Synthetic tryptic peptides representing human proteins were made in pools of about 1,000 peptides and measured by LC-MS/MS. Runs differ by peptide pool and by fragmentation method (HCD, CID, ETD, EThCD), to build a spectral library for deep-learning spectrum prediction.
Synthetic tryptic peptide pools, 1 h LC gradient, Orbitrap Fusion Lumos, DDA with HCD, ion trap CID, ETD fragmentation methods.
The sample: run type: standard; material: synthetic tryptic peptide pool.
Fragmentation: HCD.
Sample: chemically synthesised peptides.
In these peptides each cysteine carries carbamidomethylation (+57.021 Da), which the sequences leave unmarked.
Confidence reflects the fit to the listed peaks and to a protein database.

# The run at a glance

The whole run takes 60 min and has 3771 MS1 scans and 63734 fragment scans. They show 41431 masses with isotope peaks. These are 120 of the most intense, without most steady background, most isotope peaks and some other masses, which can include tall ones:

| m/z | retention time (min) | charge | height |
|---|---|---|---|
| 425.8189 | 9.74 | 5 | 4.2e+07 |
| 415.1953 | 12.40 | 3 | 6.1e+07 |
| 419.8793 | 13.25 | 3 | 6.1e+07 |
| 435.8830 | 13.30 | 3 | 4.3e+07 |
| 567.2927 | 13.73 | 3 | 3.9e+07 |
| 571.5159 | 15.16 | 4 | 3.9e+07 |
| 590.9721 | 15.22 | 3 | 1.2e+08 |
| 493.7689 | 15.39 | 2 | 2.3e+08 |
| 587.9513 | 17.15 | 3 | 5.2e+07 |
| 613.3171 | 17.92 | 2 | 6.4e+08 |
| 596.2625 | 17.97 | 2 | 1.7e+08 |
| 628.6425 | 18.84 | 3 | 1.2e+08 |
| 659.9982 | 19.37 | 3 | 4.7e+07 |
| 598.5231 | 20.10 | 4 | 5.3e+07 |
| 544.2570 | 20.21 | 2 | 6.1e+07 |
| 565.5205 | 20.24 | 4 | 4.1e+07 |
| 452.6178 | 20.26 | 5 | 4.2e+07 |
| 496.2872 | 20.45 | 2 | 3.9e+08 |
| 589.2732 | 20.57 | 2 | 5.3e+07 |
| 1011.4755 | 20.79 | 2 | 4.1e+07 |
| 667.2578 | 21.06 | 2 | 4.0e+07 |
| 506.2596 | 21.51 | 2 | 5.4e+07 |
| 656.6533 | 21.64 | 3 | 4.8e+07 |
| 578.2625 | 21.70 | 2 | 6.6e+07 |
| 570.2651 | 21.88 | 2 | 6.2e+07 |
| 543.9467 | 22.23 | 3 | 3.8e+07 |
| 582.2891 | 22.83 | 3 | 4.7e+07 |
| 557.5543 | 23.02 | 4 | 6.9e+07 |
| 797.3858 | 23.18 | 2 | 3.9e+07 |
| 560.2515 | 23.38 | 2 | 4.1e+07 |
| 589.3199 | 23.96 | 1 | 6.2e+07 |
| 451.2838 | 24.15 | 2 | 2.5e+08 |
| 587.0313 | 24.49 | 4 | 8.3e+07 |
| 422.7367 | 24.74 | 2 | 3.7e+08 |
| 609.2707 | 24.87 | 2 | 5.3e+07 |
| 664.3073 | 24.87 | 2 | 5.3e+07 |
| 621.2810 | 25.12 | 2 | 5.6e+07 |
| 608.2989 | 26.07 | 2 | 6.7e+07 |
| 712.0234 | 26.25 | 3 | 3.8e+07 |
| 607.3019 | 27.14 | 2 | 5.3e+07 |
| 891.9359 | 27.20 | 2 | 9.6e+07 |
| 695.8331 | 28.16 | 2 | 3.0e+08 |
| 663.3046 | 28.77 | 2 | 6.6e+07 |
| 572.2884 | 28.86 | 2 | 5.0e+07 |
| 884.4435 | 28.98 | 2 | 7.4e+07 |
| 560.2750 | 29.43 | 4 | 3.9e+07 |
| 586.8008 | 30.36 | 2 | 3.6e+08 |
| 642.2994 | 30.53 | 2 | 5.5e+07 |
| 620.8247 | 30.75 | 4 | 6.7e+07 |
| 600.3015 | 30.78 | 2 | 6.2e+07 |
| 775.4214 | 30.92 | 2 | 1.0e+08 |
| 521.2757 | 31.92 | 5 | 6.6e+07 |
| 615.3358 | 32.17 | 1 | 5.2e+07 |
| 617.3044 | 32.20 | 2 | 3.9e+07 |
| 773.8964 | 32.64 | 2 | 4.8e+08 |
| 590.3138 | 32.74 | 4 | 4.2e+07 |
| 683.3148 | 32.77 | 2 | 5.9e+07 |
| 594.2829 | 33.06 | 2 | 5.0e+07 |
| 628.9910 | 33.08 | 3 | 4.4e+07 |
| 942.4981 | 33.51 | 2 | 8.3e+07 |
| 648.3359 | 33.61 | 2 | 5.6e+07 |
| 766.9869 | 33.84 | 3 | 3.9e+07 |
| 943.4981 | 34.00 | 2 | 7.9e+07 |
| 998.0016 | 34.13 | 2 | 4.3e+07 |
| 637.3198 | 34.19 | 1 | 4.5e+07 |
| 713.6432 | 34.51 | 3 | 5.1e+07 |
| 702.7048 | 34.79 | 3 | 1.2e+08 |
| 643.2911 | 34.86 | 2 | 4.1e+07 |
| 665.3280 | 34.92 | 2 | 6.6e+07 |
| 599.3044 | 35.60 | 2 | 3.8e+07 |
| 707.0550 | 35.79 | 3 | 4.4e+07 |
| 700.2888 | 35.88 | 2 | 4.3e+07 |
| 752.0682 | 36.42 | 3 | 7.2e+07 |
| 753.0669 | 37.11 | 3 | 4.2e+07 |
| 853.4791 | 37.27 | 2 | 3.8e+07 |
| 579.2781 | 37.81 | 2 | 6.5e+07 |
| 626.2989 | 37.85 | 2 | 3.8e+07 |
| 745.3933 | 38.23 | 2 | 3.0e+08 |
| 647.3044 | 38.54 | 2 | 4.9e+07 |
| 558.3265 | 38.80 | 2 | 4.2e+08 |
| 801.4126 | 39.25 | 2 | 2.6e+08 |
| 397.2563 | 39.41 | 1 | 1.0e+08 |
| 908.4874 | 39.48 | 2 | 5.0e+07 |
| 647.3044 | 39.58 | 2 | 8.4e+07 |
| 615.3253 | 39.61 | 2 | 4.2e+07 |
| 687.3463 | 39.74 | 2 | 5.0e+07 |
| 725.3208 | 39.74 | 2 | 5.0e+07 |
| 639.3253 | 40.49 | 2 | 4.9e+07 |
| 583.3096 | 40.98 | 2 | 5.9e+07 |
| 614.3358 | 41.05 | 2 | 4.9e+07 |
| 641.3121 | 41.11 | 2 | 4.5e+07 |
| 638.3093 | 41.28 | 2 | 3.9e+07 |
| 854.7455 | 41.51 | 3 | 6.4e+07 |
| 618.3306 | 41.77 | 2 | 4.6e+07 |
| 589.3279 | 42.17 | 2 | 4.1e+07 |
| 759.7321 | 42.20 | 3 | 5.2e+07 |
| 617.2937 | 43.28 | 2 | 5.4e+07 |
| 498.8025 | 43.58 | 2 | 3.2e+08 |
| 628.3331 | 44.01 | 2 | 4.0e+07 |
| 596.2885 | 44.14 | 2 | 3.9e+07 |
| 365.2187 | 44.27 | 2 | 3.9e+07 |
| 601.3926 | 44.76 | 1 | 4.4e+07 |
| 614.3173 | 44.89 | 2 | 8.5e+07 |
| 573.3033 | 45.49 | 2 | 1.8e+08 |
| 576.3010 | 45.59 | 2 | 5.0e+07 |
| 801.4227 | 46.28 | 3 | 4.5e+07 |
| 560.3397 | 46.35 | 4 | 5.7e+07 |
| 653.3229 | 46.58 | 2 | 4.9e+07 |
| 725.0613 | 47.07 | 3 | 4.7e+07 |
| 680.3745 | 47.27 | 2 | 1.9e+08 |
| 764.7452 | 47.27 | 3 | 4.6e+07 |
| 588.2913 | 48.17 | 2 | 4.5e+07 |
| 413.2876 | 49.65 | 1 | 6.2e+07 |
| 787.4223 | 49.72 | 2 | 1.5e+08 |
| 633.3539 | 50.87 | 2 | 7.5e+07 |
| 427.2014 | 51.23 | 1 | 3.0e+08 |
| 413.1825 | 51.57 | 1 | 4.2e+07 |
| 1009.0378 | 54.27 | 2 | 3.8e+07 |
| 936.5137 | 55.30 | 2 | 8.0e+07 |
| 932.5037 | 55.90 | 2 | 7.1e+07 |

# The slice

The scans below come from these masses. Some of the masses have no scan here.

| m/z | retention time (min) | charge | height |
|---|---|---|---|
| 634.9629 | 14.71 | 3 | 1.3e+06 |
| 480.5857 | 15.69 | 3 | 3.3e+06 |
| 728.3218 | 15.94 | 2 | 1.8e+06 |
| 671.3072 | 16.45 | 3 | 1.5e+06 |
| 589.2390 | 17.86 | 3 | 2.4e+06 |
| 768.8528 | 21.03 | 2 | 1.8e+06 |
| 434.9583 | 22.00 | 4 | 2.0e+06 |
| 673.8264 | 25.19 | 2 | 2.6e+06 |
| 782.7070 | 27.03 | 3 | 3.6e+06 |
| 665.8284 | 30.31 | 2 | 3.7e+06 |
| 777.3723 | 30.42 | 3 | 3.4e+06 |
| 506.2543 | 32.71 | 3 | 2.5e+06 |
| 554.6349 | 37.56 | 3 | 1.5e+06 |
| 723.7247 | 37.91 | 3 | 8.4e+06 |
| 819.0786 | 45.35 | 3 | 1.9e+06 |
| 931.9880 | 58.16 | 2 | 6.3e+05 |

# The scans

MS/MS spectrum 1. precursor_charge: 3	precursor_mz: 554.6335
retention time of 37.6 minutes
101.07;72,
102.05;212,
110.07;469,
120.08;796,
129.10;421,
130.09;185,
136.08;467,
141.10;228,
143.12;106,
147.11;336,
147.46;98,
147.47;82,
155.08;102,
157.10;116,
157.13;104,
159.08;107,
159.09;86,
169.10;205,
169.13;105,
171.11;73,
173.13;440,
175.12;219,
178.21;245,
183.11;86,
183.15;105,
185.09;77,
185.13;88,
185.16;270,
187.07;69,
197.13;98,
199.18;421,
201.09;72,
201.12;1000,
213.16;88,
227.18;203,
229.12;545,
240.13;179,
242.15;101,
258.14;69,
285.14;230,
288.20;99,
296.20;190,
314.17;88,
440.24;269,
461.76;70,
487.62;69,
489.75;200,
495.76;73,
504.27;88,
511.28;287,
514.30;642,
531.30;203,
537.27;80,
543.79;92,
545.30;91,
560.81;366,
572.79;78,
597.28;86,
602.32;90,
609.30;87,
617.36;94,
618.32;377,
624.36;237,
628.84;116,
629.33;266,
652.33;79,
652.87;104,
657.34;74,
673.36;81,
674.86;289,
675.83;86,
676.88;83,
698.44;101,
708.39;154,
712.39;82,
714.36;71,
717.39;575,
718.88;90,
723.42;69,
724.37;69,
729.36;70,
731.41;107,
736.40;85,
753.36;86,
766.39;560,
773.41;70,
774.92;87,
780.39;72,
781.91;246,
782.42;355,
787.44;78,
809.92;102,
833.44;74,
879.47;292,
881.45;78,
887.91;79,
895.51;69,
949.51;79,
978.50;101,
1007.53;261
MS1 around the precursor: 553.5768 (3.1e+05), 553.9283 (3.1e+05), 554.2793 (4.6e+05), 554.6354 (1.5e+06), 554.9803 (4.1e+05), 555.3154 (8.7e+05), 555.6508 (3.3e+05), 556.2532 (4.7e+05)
Ions assigned: 175.12 = y1, 288.20 = y2, 514.30 = y4, 629.33 = y5, 766.39 = y6, 879.47 = y7, 440.24 = y7++, 1007.53 = y8, 504.27 = y8++, 560.81 = y9++, 617.36 = y10++, 652.87 = y11++, 717.39 = y12++, 781.91 = y13++, 229.12 = b2, 495.76 = y8-NH3++, 708.39 = y12-H2O++, 773.41 = y13-NH3++, 201.12 = a2, 314.17 = int(EAL), 101.07 = immonium Q, 102.05 = immonium E, 110.07 = immonium H, 782.42 = y13++ M+1
Sequence: VEEALIQIHDPELR (secure)

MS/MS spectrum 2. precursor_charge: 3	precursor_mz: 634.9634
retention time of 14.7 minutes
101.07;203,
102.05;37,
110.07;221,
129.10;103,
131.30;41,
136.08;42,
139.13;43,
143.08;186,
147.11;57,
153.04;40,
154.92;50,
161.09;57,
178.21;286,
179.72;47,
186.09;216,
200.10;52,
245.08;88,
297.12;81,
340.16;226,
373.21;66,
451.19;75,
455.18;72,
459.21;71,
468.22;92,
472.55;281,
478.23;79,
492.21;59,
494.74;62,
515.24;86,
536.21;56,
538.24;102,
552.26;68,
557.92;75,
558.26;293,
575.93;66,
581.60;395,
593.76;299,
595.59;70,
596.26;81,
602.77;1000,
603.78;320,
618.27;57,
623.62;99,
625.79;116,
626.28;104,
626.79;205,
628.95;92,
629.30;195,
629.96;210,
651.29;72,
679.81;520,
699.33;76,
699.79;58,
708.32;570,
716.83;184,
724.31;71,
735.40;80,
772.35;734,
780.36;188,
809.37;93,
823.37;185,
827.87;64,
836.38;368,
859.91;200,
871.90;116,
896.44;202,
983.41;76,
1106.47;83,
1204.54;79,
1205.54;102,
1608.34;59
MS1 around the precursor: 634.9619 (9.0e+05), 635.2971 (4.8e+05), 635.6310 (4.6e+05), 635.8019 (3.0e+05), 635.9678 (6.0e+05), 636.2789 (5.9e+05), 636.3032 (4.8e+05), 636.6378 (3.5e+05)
Ions assigned: 161.09 = y2, 699.33 = y8, 780.36 = b8, 459.21 = b9++, 494.74 = b10++, 538.24 = b11++, 1204.54 = b12, 602.77 = b12++, 651.29 = b13++, 679.81 = b14++, 708.32 = b15++, 772.35 = b16++, 836.38 = b17++, 871.90 = b18++, 143.08 = y2-H2O, 1106.47 = y12-NH3, 593.76 = b12-H2O++, 699.79 = b15-NH3++, 827.87 = b17-NH3++, 628.95 = precursor-H2O+++, 629.30 = precursor-NH3+++, 186.09 = int(GQ), 200.10 = int(QA), 340.16 = int(PGGQ), 468.22 = int(PGGQQ), 101.07 = immonium Q, 102.05 = immonium E, 110.07 = immonium H, 136.08 = immonium Y, 1205.54 = b12 M+1
Sequence: RGSYGSTAHASEPGGQQAAA (secure)

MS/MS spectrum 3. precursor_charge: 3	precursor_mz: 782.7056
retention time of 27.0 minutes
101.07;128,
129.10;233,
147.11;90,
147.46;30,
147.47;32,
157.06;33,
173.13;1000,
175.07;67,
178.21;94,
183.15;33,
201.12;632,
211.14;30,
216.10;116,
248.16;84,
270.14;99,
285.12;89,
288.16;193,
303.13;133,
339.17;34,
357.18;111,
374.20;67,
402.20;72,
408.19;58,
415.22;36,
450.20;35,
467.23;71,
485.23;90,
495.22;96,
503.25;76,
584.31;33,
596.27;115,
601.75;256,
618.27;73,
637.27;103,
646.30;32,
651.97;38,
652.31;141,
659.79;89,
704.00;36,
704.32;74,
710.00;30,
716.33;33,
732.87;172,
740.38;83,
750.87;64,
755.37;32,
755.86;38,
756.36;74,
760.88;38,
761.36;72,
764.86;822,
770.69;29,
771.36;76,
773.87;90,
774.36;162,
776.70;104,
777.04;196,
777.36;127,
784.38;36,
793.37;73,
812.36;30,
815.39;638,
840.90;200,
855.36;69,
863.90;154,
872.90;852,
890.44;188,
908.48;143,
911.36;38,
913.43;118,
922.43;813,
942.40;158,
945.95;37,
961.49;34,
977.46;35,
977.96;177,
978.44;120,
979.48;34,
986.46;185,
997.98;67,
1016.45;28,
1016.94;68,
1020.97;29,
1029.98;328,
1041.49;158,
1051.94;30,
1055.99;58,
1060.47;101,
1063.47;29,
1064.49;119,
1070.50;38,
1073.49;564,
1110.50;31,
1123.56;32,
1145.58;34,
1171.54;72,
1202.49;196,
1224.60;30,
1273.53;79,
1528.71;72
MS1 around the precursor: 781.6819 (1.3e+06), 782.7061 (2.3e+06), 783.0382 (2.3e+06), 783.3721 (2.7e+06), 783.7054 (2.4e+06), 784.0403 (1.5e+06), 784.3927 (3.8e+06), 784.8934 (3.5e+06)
Ions assigned: 147.11 = y1, 248.16 = y2, 408.19 = y3, 495.22 = y4, 596.27 = y5, 855.36 = y7, 942.40 = y8, 1070.50 = y9, 1171.54 = y10, 659.79 = y11++, 1528.71 = y13, 764.86 = y13++, 815.39 = y14++, 872.90 = y15++, 922.43 = y16++, 986.46 = y17++, 1029.98 = y18++, 1073.49 = y19++, 201.12 = b2, 288.16 = b3, 503.25 = b5, 129.10 = y1-H2O, 339.17 = y6-H2O++, 732.87 = y13-CH4SO++, 755.86 = y13-H2O++, 840.90 = y15-CH4SO++, 863.90 = y15-H2O++, 890.44 = y16-CH4SO++, 913.43 = y16-H2O++, 977.46 = y17-H2O++, 977.96 = y17-NH3++, 997.98 = y18-CH4SO++, 1020.97 = y18-H2O++, 1041.49 = y19-CH4SO++, 1064.49 = y19-H2O++, 270.14 = b3-H2O, 357.18 = b4-H2O, 485.23 = b5-H2O, 584.31 = b6-H2O, 173.13 = a2, 761.36 = precursor-CH4SO+++, 776.70 = precursor-H2O+++, 777.04 = precursor-NH3+++, 157.06 = int(SS-H2O), 175.07 = int(SS), 183.15 = int(PI-CO), 211.14 = int(PI), 216.10 = int(SQ), 285.12 = int(SSQ-H2O), 303.13 = int(SSQ), 402.20 = int(SSQV), 101.07 = immonium Q, 777.36 = precursor-NH3+++ M+1, 978.44 = y17-NH3++ M+1
Sequence: SLSSQVDTPIM(+15.99)TKSCVTSCTK (secure)

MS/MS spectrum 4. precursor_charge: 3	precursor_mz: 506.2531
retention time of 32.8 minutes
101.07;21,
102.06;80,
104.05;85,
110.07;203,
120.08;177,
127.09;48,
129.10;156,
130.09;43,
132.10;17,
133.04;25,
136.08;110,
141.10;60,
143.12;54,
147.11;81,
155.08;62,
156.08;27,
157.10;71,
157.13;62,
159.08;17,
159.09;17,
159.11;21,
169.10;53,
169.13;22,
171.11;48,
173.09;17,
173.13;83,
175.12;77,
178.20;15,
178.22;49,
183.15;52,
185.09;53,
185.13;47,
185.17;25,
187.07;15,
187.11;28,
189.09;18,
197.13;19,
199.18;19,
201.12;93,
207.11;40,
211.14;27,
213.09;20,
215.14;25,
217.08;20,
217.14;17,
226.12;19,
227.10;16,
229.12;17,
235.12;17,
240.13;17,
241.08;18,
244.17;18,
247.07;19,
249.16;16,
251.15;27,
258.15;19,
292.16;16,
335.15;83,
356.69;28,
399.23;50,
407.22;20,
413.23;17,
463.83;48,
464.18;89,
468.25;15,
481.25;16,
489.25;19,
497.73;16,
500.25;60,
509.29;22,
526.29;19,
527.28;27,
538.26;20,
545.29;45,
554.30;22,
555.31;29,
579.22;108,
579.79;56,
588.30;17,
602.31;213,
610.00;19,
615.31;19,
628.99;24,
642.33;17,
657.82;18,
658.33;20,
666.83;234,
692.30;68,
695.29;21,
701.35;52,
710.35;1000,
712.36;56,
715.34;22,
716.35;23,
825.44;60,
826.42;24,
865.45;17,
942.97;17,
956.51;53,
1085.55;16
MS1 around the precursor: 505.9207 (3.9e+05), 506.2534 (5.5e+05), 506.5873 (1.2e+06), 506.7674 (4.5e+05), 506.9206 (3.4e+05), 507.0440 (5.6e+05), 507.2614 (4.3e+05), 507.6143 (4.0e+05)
Ions assigned: 175.12 = y1, 335.15 = y2, 579.22 = y4, 692.30 = y5, 602.31 = y9++, 666.83 = y10++, 710.35 = y11++, 185.09 = b2, 292.16 = b5++, 712.36 = b6, 356.69 = b6++, 825.44 = b7, 413.23 = b7++, 527.28 = b9++, 657.82 = y10-H2O++, 701.35 = y11-H2O++, 157.10 = a2, 500.25 = precursor-H2O+++, 189.09 = int(SE-CO), 201.12 = int(ID-CO), 217.08 = int(SE), 229.12 = int(ID), 399.23 = int(ELR), 102.06 = immonium E, 133.04 = immonium C(cam), 658.33 = y10-H2O++ M+1
Sequence: PSELREIIDECR (secure)

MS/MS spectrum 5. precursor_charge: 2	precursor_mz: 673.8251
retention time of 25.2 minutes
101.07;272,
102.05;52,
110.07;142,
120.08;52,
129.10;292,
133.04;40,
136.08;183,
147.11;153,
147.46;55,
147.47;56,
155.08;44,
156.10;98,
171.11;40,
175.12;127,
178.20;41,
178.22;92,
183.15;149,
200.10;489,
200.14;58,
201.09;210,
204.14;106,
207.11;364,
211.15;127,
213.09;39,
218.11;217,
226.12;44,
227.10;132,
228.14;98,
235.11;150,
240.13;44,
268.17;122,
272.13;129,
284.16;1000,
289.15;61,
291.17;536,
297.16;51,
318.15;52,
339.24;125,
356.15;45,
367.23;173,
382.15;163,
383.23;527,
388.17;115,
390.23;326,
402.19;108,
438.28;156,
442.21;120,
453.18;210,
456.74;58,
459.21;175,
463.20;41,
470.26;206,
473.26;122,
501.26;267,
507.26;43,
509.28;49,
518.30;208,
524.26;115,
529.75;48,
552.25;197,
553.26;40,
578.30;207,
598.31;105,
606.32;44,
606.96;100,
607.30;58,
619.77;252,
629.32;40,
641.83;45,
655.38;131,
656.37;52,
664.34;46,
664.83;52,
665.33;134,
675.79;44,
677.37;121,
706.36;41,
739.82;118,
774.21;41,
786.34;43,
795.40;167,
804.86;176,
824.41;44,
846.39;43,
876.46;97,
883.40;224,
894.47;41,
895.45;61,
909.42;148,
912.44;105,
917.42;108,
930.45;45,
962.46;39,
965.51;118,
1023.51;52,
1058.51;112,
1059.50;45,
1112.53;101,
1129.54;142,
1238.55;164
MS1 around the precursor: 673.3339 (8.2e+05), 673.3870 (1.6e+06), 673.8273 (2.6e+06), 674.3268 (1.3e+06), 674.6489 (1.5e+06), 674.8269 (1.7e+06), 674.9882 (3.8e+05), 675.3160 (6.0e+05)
Ions assigned: 218.11 = y2, 289.15 = y3, 795.40 = y7, 894.47 = y8, 965.51 = y9, 1112.53 = y10, 235.11 = b2, 382.15 = b3, 453.18 = b4, 552.25 = b5, 930.45 = b8, 1058.51 = b9, 529.75 = b9++, 1129.54 = b10, 629.32 = b11++, 200.10 = y2-H2O, 201.09 = y2-NH3, 272.13 = y3-NH3, 876.46 = y8-H2O, 318.15 = b3-CH4SO, 912.44 = b8-H2O, 207.11 = a2, 524.26 = a5, 641.83 = precursor-CH4SO++, 664.83 = precursor-H2O++, 665.33 = precursor-NH3++, 507.26 = int(KSYQ), 101.07 = immonium Q, 120.08 = immonium F, 136.08 = immonium Y, 553.26 = b5 M+1, 1059.50 = b9 M+1
Sequence: SFM(+15.99)AVKSYQAQA (secure)

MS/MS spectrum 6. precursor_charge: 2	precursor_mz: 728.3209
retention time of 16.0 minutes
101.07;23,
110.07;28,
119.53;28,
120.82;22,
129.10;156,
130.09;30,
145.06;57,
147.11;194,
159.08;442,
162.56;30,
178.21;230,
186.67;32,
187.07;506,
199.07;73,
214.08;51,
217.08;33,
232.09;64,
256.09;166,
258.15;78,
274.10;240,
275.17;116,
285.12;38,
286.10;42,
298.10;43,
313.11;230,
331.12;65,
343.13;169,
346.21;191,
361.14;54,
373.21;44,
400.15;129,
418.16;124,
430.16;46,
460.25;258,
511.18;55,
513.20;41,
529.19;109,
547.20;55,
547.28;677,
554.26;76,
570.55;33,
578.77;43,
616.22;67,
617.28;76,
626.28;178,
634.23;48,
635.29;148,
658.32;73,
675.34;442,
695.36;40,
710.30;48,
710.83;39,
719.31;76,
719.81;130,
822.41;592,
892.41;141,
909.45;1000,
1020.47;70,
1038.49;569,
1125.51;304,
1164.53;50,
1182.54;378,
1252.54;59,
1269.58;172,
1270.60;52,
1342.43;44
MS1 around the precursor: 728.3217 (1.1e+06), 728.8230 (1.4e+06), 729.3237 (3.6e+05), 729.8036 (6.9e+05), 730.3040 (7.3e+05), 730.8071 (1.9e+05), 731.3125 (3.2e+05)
Ions assigned: 147.11 = y1, 275.17 = y2, 346.21 = y3, 460.25 = y4, 547.28 = y5, 675.34 = y6, 822.41 = y7, 909.45 = y8, 1038.49 = y9, 1125.51 = y10, 1182.54 = y11, 1269.58 = y12, 635.29 = y12++, 187.07 = b2, 274.10 = b3, 331.12 = b4, 418.16 = b5, 547.20 = b6, 634.23 = b7, 129.10 = y1-H2O, 130.09 = y1-NH3, 258.15 = y2-NH3, 658.32 = y6-NH3, 892.41 = y8-NH3, 1020.47 = y9-H2O, 554.26 = y10-H2O++, 1164.53 = y11-H2O, 1252.54 = y12-NH3, 626.28 = y12-H2O++, 256.09 = b3-H2O, 313.11 = b4-H2O, 400.15 = b5-H2O, 529.19 = b6-H2O, 616.22 = b7-H2O, 159.08 = a2, 719.81 = precursor-NH3++, 145.06 = int(SG), 199.07 = int(SE-H2O), 214.08 = int(SGS-H2O), 217.08 = int(SE), 232.09 = int(SGS), 361.14 = int(SGSE), 101.07 = immonium Q, 1270.60 = y12 M+1
Sequence: DASGSESFQSNAQK (secure)

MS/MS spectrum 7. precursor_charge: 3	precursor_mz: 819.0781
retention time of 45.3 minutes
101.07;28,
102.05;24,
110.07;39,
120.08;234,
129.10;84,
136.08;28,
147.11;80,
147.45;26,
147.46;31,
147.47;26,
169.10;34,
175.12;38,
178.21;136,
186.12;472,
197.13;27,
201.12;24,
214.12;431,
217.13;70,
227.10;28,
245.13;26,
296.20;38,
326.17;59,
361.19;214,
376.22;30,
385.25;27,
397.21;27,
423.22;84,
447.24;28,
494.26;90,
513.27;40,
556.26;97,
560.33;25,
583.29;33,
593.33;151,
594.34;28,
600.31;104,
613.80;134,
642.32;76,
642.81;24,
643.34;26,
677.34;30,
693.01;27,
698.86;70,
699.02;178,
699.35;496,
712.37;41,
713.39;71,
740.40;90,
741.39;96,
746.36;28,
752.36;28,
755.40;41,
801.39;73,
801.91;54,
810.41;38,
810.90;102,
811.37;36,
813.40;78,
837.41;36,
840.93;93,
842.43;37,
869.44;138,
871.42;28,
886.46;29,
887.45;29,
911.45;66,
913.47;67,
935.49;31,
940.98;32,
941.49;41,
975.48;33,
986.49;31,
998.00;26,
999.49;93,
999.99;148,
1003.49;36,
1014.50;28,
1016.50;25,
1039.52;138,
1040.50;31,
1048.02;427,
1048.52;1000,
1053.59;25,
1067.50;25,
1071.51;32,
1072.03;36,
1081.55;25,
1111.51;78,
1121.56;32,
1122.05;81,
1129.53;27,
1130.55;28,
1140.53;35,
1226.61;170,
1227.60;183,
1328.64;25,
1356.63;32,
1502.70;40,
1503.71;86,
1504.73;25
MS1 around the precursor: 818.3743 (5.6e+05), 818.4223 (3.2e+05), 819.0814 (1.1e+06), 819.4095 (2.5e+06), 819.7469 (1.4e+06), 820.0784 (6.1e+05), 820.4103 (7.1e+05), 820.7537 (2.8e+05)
Ions assigned: 147.11 = y1, 376.22 = y3, 513.27 = y4, 600.31 = y5, 713.39 = y6, 842.43 = y7, 913.47 = y8, 1129.53 = y10, 1226.61 = y11, 613.80 = y11++, 1502.70 = y13, 801.39 = y14++, 886.46 = y16++, 999.49 = y18++, 1048.02 = y19++, 699.02 = y19+++, 1121.56 = y20++, 214.12 = b2, 361.19 = b3, 1040.50 = b19++, 129.10 = y1-H2O, 583.29 = y5-NH3, 1111.51 = y10-H2O, 556.26 = y10-H2O++, 1039.52 = y19-NH3++, 837.41 = b8-NH3, 935.49 = b9-H2O, 186.12 = a2, 813.40 = precursor-NH3+++, 326.17 = int(PEV), 397.21 = int(PEVA), 423.22 = int(PPEV), 494.26 = int(PPEVA), 593.33 = int(PPEVAV), 643.34 = int(PEVAVF), 101.07 = immonium Q, 102.05 = immonium E, 110.07 = immonium H, 120.08 = immonium F, 594.34 = int(PPEVAV) M+1, 999.99 = y18++ M+1, 1048.52 = y19++ M+1, 1122.05 = y20++ M+1, 1130.55 = y10 M+1, 1227.60 = y11 M+1
Sequence: NVFPPEVAVFEPSEAEISHTQK (secure)

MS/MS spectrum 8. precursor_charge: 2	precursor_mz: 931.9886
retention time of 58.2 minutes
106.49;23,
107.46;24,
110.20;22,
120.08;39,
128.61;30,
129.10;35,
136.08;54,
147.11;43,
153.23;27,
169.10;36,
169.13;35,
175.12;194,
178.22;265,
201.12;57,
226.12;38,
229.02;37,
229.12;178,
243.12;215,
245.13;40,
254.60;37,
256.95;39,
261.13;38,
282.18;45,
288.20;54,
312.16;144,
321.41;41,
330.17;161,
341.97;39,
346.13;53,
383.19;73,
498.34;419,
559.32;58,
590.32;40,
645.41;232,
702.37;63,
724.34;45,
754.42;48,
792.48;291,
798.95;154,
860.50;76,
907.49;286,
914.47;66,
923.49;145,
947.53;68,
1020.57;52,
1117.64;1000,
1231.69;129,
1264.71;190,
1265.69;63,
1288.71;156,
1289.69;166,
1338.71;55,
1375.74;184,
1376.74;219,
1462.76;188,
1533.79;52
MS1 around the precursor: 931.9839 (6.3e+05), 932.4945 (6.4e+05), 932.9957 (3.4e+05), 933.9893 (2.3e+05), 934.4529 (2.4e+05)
Ions assigned: 175.12 = y1, 288.20 = y2, 498.34 = y4, 645.41 = y5, 792.48 = y6, 907.49 = y7, 1020.57 = y8, 1117.64 = y9, 559.32 = y9++, 1231.69 = y10, 1288.71 = y11, 1375.74 = y12, 1462.76 = y13, 1533.79 = y14, 229.12 = b2, 330.17 = b3, 312.16 = b3-H2O, 383.19 = b4-H2O, 201.12 = a2, 245.13 = int(FP), 346.13 = int(SSGN), 120.08 = immonium F, 1289.69 = y11 M+1, 1376.74 = y12 M+1
Sequence: VETASSGNPLDFFPILR (secure)

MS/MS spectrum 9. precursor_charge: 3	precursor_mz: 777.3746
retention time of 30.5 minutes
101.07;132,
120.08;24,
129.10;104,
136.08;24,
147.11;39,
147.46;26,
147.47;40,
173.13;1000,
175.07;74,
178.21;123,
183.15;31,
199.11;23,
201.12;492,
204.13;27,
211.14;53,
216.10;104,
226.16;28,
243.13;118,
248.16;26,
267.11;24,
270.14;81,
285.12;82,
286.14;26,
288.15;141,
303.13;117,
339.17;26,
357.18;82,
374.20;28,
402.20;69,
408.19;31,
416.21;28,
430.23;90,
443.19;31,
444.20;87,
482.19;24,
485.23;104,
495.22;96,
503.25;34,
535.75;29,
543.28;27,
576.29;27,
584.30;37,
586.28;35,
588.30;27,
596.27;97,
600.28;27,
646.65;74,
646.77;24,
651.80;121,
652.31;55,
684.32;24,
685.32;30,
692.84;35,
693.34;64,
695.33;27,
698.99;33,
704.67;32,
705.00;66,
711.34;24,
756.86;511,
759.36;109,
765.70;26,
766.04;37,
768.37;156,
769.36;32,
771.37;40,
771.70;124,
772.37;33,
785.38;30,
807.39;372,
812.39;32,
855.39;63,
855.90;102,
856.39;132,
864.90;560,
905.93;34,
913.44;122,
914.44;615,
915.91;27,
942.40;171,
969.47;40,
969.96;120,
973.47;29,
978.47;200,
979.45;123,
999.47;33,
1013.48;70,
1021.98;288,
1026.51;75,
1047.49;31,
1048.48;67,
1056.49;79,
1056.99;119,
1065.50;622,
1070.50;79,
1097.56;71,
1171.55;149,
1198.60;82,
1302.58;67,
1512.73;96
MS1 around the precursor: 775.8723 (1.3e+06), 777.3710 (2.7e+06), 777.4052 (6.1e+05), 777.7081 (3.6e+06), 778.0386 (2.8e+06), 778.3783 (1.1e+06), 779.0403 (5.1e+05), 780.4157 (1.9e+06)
Against scan 3, this peptide measures about 15.99 Da lighter. Recurring here: scan 3's y1, y2, y3, y4, y5, y8, y9 and y10. Shifted by that mass, divided by the ion's charge: scan 3's y11++ to 651.80, y13 to 1512.73, y13++ to 756.86, y14++ to 807.39, y15++ to 864.90.
Ions assigned: 147.11 = y1, 248.16 = y2, 408.19 = y3, 495.22 = y4, 596.27 = y5, 695.33 = y6, 942.40 = y8, 1070.50 = y9, 535.75 = y9++, 1171.55 = y10, 586.28 = y10++, 1302.58 = y11, 651.80 = y11++, 1512.73 = y13, 756.86 = y13++, 807.39 = y14++, 864.90 = y15++, 914.44 = y16++, 978.47 = y17++, 1021.98 = y18++, 1065.50 = y19++, 201.12 = b2, 288.15 = b3, 503.25 = b5, 129.10 = y1-H2O, 339.17 = y6-H2O++, 855.90 = y15-H2O++, 856.39 = y15-NH3++, 905.93 = y16-NH3++, 969.47 = y17-H2O++, 969.96 = y17-NH3++, 1013.48 = y18-NH3++, 1056.49 = y19-H2O++, 1056.99 = y19-NH3++, 270.14 = b3-H2O, 357.18 = b4-H2O, 485.23 = b5-H2O, 584.30 = b6-H2O, 173.13 = a2, 771.37 = precursor-H2O+++, 771.70 = precursor-NH3+++, 175.07 = int(SS), 183.15 = int(PI-CO), 199.11 = int(TP), 211.14 = int(PI), 216.10 = int(SQ), 285.12 = int(SSQ-H2O), 303.13 = int(SSQ), 402.20 = int(SSQV), 416.21 = int(LSSQ), 101.07 = immonium Q, 652.31 = y11++ M+1
Sequence: SLSSQVDTPIMTKSCVTSCTK (secure)

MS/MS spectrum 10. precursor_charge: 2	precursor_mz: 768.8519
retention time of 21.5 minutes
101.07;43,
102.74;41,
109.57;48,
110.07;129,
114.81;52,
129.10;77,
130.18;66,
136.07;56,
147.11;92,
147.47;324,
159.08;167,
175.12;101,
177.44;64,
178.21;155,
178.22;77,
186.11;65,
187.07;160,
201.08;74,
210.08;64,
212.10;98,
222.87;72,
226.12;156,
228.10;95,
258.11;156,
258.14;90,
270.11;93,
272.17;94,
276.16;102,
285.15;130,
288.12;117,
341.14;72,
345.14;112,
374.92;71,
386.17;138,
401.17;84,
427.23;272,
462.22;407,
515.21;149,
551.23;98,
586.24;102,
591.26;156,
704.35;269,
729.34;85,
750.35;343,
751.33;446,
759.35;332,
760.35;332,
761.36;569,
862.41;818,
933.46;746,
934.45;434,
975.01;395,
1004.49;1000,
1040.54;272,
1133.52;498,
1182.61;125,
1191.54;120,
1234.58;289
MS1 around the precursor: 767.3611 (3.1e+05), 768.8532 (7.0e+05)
Ions assigned: 147.11 = y1, 276.16 = y2, 462.22 = y4, 591.26 = y5, 704.35 = y6, 761.36 = y7, 862.41 = y8, 933.46 = y9, 1004.49 = y10, 1133.52 = y11, 1234.58 = y12, 159.08 = b2, 129.10 = y1-H2O, 258.14 = y2-H2O, 228.10 = b3-H2O, 386.17 = b5-H2O, 515.21 = b6-H2O, 586.24 = b7-H2O, 760.35 = precursor-NH3++, 187.07 = int(EG), 201.08 = int(EA), 270.11 = int(GTE-H2O), 288.12 = int(GTE)
Sequence: ASSGTEAATGLEGEEK (probable)

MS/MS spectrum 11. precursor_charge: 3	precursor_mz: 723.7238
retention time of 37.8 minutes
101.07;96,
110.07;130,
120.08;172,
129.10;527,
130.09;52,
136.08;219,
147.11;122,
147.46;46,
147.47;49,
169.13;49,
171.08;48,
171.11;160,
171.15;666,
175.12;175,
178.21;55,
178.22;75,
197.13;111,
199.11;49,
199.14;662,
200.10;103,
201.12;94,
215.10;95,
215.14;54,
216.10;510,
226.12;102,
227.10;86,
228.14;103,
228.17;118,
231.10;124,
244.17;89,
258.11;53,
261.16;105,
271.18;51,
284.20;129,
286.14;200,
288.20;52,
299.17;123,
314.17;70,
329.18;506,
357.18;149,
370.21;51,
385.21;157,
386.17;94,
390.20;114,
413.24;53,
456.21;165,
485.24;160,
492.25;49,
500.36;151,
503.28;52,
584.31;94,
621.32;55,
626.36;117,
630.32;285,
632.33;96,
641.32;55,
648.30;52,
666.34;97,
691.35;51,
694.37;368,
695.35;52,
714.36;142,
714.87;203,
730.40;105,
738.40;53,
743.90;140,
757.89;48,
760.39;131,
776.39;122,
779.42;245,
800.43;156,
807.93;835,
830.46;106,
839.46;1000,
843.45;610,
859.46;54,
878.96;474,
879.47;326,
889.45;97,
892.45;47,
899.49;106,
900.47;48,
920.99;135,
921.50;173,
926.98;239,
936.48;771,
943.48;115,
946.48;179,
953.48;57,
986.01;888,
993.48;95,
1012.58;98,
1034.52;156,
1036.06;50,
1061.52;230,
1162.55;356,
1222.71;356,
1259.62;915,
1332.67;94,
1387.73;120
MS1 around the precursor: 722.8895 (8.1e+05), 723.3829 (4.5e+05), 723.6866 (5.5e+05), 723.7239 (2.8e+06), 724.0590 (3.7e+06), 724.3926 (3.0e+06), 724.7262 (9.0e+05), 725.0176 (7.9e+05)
Ions assigned: 175.12 = y1, 288.20 = y2, 500.36 = y4, 1034.52 = y8, 1259.62 = y10, 630.32 = y10++, 1387.73 = y11, 694.37 = y11++, 743.90 = y12++, 779.42 = y13++, 807.93 = y14++, 843.45 = y15++, 878.96 = y16++, 936.48 = y17++, 986.01 = y18++, 199.14 = b2, 413.24 = b4, 271.18 = y2-NH3, 621.32 = y10-H2O++, 171.15 = a2, 171.11 = int(AV), 200.10 = int(AAG), 215.10 = int(VD), 226.12 = int(PQ), 228.14 = int(GAV), 228.17 = int(VK), 258.11 = int(DAA), 286.14 = int(VDA), 299.17 = int(AGAV), 314.17 = int(VVD), 357.18 = int(VDAA), 385.21 = int(VVDA), 101.07 = immonium Q, 879.47 = y16++ M+1
Sequence: VVVDAAGAVKPQCCVDIVIR (secure)

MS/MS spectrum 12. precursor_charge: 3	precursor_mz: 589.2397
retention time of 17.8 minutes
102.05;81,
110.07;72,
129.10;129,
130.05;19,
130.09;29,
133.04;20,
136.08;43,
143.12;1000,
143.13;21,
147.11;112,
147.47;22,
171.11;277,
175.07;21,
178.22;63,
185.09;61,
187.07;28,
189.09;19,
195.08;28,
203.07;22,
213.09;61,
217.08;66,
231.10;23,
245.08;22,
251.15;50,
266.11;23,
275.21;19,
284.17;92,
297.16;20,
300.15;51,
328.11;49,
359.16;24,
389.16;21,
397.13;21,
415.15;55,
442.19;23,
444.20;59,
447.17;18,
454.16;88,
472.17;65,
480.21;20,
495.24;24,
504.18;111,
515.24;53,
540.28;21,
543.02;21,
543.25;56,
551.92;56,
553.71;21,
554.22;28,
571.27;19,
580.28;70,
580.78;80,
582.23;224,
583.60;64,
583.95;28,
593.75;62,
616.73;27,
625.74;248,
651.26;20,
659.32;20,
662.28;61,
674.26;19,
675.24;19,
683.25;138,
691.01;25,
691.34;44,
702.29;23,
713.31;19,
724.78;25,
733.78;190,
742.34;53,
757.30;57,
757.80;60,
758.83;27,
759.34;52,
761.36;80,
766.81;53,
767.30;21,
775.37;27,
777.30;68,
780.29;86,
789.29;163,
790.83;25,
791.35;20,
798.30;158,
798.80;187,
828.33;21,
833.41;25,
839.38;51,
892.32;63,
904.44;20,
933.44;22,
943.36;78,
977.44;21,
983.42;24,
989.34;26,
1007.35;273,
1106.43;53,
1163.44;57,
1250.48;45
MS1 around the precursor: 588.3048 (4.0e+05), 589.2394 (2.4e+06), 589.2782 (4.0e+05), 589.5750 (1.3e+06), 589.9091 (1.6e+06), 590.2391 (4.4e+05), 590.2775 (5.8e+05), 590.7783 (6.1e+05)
Ions assigned: 147.11 = y1, 284.17 = y2, 444.20 = y3, 515.24 = y4, 662.28 = y5, 777.30 = y6, 389.16 = y6++, 892.32 = y7, 1007.35 = y8, 504.18 = y8++, 1106.43 = y9, 553.71 = y9++, 1163.44 = y10, 582.23 = y10++, 1250.48 = y11, 625.74 = y11++, 683.25 = y12++, 733.78 = y13++, 798.30 = y14++, 171.11 = b2, 300.15 = b3, 759.34 = b8, 129.10 = y1-H2O, 130.09 = y1-NH3, 713.31 = y6-CH4SO, 828.33 = y7-CH4SO, 943.36 = y8-CH4SO, 989.34 = y8-H2O, 593.75 = y11-CH4SO++, 616.73 = y11-H2O++, 651.26 = y12-CH4SO++, 674.26 = y12-H2O++, 724.78 = y13-H2O++, 789.29 = y14-H2O++, 143.12 = a2, 175.07 = int(DS-CO), 189.09 = int(TD-CO), 203.07 = int(DS), 213.09 = int(ET-H2O), 217.08 = int(TD), 231.10 = int(ET), 359.16 = int(DSGV), 102.05 = immonium E, 110.07 = immonium H, 133.04 = immonium C(cam), 554.22 = y9++ M+1, 798.80 = y14++ M+1
Sequence: GIETDSGVDDDM(+15.99)ACHK (secure)

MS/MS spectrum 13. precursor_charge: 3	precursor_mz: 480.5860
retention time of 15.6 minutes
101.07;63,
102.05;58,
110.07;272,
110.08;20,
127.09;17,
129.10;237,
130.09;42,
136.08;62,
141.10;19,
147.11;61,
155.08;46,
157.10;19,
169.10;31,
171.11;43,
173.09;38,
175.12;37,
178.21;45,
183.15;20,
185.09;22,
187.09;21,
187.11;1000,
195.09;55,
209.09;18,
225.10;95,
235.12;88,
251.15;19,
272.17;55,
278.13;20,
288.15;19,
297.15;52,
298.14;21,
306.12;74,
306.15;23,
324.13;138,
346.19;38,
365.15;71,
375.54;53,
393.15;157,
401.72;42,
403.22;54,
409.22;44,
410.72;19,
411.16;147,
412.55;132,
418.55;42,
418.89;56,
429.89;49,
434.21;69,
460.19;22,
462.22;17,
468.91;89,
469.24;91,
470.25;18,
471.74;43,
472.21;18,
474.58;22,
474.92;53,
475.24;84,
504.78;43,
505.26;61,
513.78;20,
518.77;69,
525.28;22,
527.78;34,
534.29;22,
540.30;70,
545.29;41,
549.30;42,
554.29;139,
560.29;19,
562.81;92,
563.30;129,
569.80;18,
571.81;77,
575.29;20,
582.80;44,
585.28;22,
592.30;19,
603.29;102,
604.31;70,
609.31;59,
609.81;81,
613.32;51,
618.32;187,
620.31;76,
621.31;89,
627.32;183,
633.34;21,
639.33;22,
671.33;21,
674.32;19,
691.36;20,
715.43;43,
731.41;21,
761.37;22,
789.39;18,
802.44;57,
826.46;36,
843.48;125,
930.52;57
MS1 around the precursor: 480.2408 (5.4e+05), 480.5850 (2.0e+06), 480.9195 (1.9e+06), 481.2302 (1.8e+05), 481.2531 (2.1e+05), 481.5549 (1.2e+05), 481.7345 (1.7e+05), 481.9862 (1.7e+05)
Ions assigned: 187.11 = y2, 620.31 = y6, 691.36 = y7, 346.19 = y7++, 324.13 = b3, 411.16 = b4, 621.31 = b6, 410.72 = b8++, 527.78 = b10++, 563.30 = b11++, 627.32 = b12++, 169.10 = y2-H2O, 297.15 = y3-H2O, 298.14 = y3-NH3, 674.32 = y7-NH3, 306.12 = b3-H2O, 393.15 = b4-H2O, 603.29 = b6-H2O, 802.44 = b8-H2O, 401.72 = b8-H2O++, 518.77 = b10-H2O++, 554.29 = b11-H2O++, 618.32 = b12-H2O++, 102.05 = a1, 474.58 = precursor-H2O+++, 474.92 = precursor-NH3+++, 157.10 = int(SP-CO), 185.09 = int(SP), 195.09 = int(GH), 225.10 = int(HS), 235.12 = int(PH), 306.15 = int(APH), 434.21 = int(PHAQ), 101.07 = immonium Q, 110.07 = immonium H, 475.24 = precursor-NH3+++ M+1
Sequence: EGHSPLKAPHAQPA (secure)

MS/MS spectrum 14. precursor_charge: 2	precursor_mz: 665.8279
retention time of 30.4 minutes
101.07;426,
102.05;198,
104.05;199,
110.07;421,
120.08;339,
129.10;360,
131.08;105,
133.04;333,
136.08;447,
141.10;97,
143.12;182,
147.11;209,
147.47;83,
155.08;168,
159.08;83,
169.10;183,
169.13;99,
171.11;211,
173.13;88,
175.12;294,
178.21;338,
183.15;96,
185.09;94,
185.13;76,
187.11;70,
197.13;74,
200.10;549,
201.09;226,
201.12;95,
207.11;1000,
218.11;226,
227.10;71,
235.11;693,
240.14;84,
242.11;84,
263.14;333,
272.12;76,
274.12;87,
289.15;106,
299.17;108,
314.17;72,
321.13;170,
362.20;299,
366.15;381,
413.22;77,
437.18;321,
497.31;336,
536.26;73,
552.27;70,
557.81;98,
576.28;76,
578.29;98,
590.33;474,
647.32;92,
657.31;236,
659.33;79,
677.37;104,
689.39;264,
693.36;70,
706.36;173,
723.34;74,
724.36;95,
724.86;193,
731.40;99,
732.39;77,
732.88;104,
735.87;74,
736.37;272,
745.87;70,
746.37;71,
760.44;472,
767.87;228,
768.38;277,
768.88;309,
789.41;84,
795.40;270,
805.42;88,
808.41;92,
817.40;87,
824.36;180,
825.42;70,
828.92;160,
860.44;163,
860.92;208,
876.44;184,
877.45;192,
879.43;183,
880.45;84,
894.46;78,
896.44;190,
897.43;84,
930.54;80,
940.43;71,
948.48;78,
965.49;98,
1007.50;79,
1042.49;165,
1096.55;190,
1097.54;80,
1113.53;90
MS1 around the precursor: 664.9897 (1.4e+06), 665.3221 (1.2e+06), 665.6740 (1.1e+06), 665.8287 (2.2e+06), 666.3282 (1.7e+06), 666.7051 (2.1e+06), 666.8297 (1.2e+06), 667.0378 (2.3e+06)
Relative to scan 5, this peptide measures about 15.99 Da lighter. Shared peaks include that scan's b2, y2, y3, y7, y8 and y9. Shifted by that mass: scan 5's b3 to 366.15, b4 to 437.18, b5 to 536.26, b10 to 1113.53, y10 to 1096.55.
Ions assigned: 218.11 = y2, 289.15 = y3, 795.40 = y7, 894.46 = y8, 965.49 = y9, 1096.55 = y10, 235.11 = b2, 366.15 = b3, 437.18 = b4, 536.26 = b5, 1042.49 = b9, 1113.53 = b10, 200.10 = y2-H2O, 201.09 = y2-NH3, 272.12 = y3-NH3, 876.44 = y8-H2O, 877.45 = y8-NH3, 948.48 = y9-NH3, 647.32 = b6-NH3, 896.44 = b8-H2O, 897.43 = b8-NH3, 207.11 = a2, 657.31 = precursor-NH3++, 101.07 = immonium Q, 104.05 = immonium M, 120.08 = immonium F, 136.08 = immonium Y, 1097.54 = y10 M+1
Sequence: SFMAVKSYQAQA (secure)

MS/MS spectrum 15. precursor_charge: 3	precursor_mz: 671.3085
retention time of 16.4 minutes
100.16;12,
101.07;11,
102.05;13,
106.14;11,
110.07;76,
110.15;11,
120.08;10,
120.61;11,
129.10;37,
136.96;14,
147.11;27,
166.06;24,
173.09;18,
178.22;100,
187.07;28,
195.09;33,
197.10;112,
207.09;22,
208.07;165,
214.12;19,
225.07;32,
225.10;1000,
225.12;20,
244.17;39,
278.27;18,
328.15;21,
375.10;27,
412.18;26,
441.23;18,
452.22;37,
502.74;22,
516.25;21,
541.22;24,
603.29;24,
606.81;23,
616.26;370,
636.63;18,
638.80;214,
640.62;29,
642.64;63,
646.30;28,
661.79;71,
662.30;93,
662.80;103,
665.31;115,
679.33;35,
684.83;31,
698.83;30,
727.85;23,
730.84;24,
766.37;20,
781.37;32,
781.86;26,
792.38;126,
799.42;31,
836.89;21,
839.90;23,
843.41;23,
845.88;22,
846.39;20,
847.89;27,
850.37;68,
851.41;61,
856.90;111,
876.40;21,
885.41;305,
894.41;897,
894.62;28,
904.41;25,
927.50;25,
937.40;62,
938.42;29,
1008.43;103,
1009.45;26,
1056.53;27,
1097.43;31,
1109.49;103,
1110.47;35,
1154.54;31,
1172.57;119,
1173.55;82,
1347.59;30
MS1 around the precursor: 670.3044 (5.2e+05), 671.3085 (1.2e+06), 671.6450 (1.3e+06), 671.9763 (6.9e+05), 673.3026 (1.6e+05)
Ions assigned: 616.26 = y7, 850.37 = y9, 937.40 = y10, 1008.43 = y11, 1109.49 = y12, 1347.59 = y14, 730.84 = y15++, 781.37 = y16++, 845.88 = y17++, 894.41 = y18++, 225.10 = b2, 665.31 = b6, 766.37 = b7, 452.22 = b8++, 502.74 = b9++, 698.83 = b13++, 839.90 = b17++, 904.41 = b18++, 187.07 = y2-H2O, 836.89 = y17-H2O++, 207.09 = b2-H2O, 885.41 = b8-H2O, 197.10 = a2, 173.09 = int(TA), 328.15 = int(PET), 412.18 = int(PGGAE), 441.23 = int(PETL), 541.22 = int(PGGAEE), 679.33 = int(PETLTH), 102.05 = immonium E, 110.07 = immonium H, 781.86 = y16++ M+1, 846.39 = y17++ M+1, 1009.45 = y11 M+1, 1110.47 = y12 M+1
Sequence: SHPETLTHTASPHPGGAEEG (secure)

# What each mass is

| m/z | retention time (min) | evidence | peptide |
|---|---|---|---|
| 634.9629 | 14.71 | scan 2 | RGSYGSTAHASEPGGQQAAA |
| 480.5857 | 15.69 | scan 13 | EGHSPLKAPHAQPA |
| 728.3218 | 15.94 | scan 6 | DASGSESFQSNAQK |
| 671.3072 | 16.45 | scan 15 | SHPETLTHTASPHPGGAEEG |
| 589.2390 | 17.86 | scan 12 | GIETDSGVDDDM(+15.99)ACHK |
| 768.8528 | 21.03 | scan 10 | ASSGTEAATGLEGEEK |
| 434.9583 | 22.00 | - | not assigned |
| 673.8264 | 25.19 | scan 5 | SFM(+15.99)AVKSYQAQA |
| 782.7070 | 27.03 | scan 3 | SLSSQVDTPIM(+15.99)TKSCVTSCTK |
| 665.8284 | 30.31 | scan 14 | SFMAVKSYQAQA |
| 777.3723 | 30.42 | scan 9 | SLSSQVDTPIMTKSCVTSCTK |
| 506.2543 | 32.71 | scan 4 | PSELREIIDECR |
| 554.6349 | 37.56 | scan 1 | VEEALIQIHDPELR |
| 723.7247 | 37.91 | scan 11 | VVVDAAGAVKPQCCVDIVIR |
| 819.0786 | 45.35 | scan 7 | NVFPPEVAVFEPSEAEISHTQK |
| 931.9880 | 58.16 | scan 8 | VETASSGNPLDFFPILR |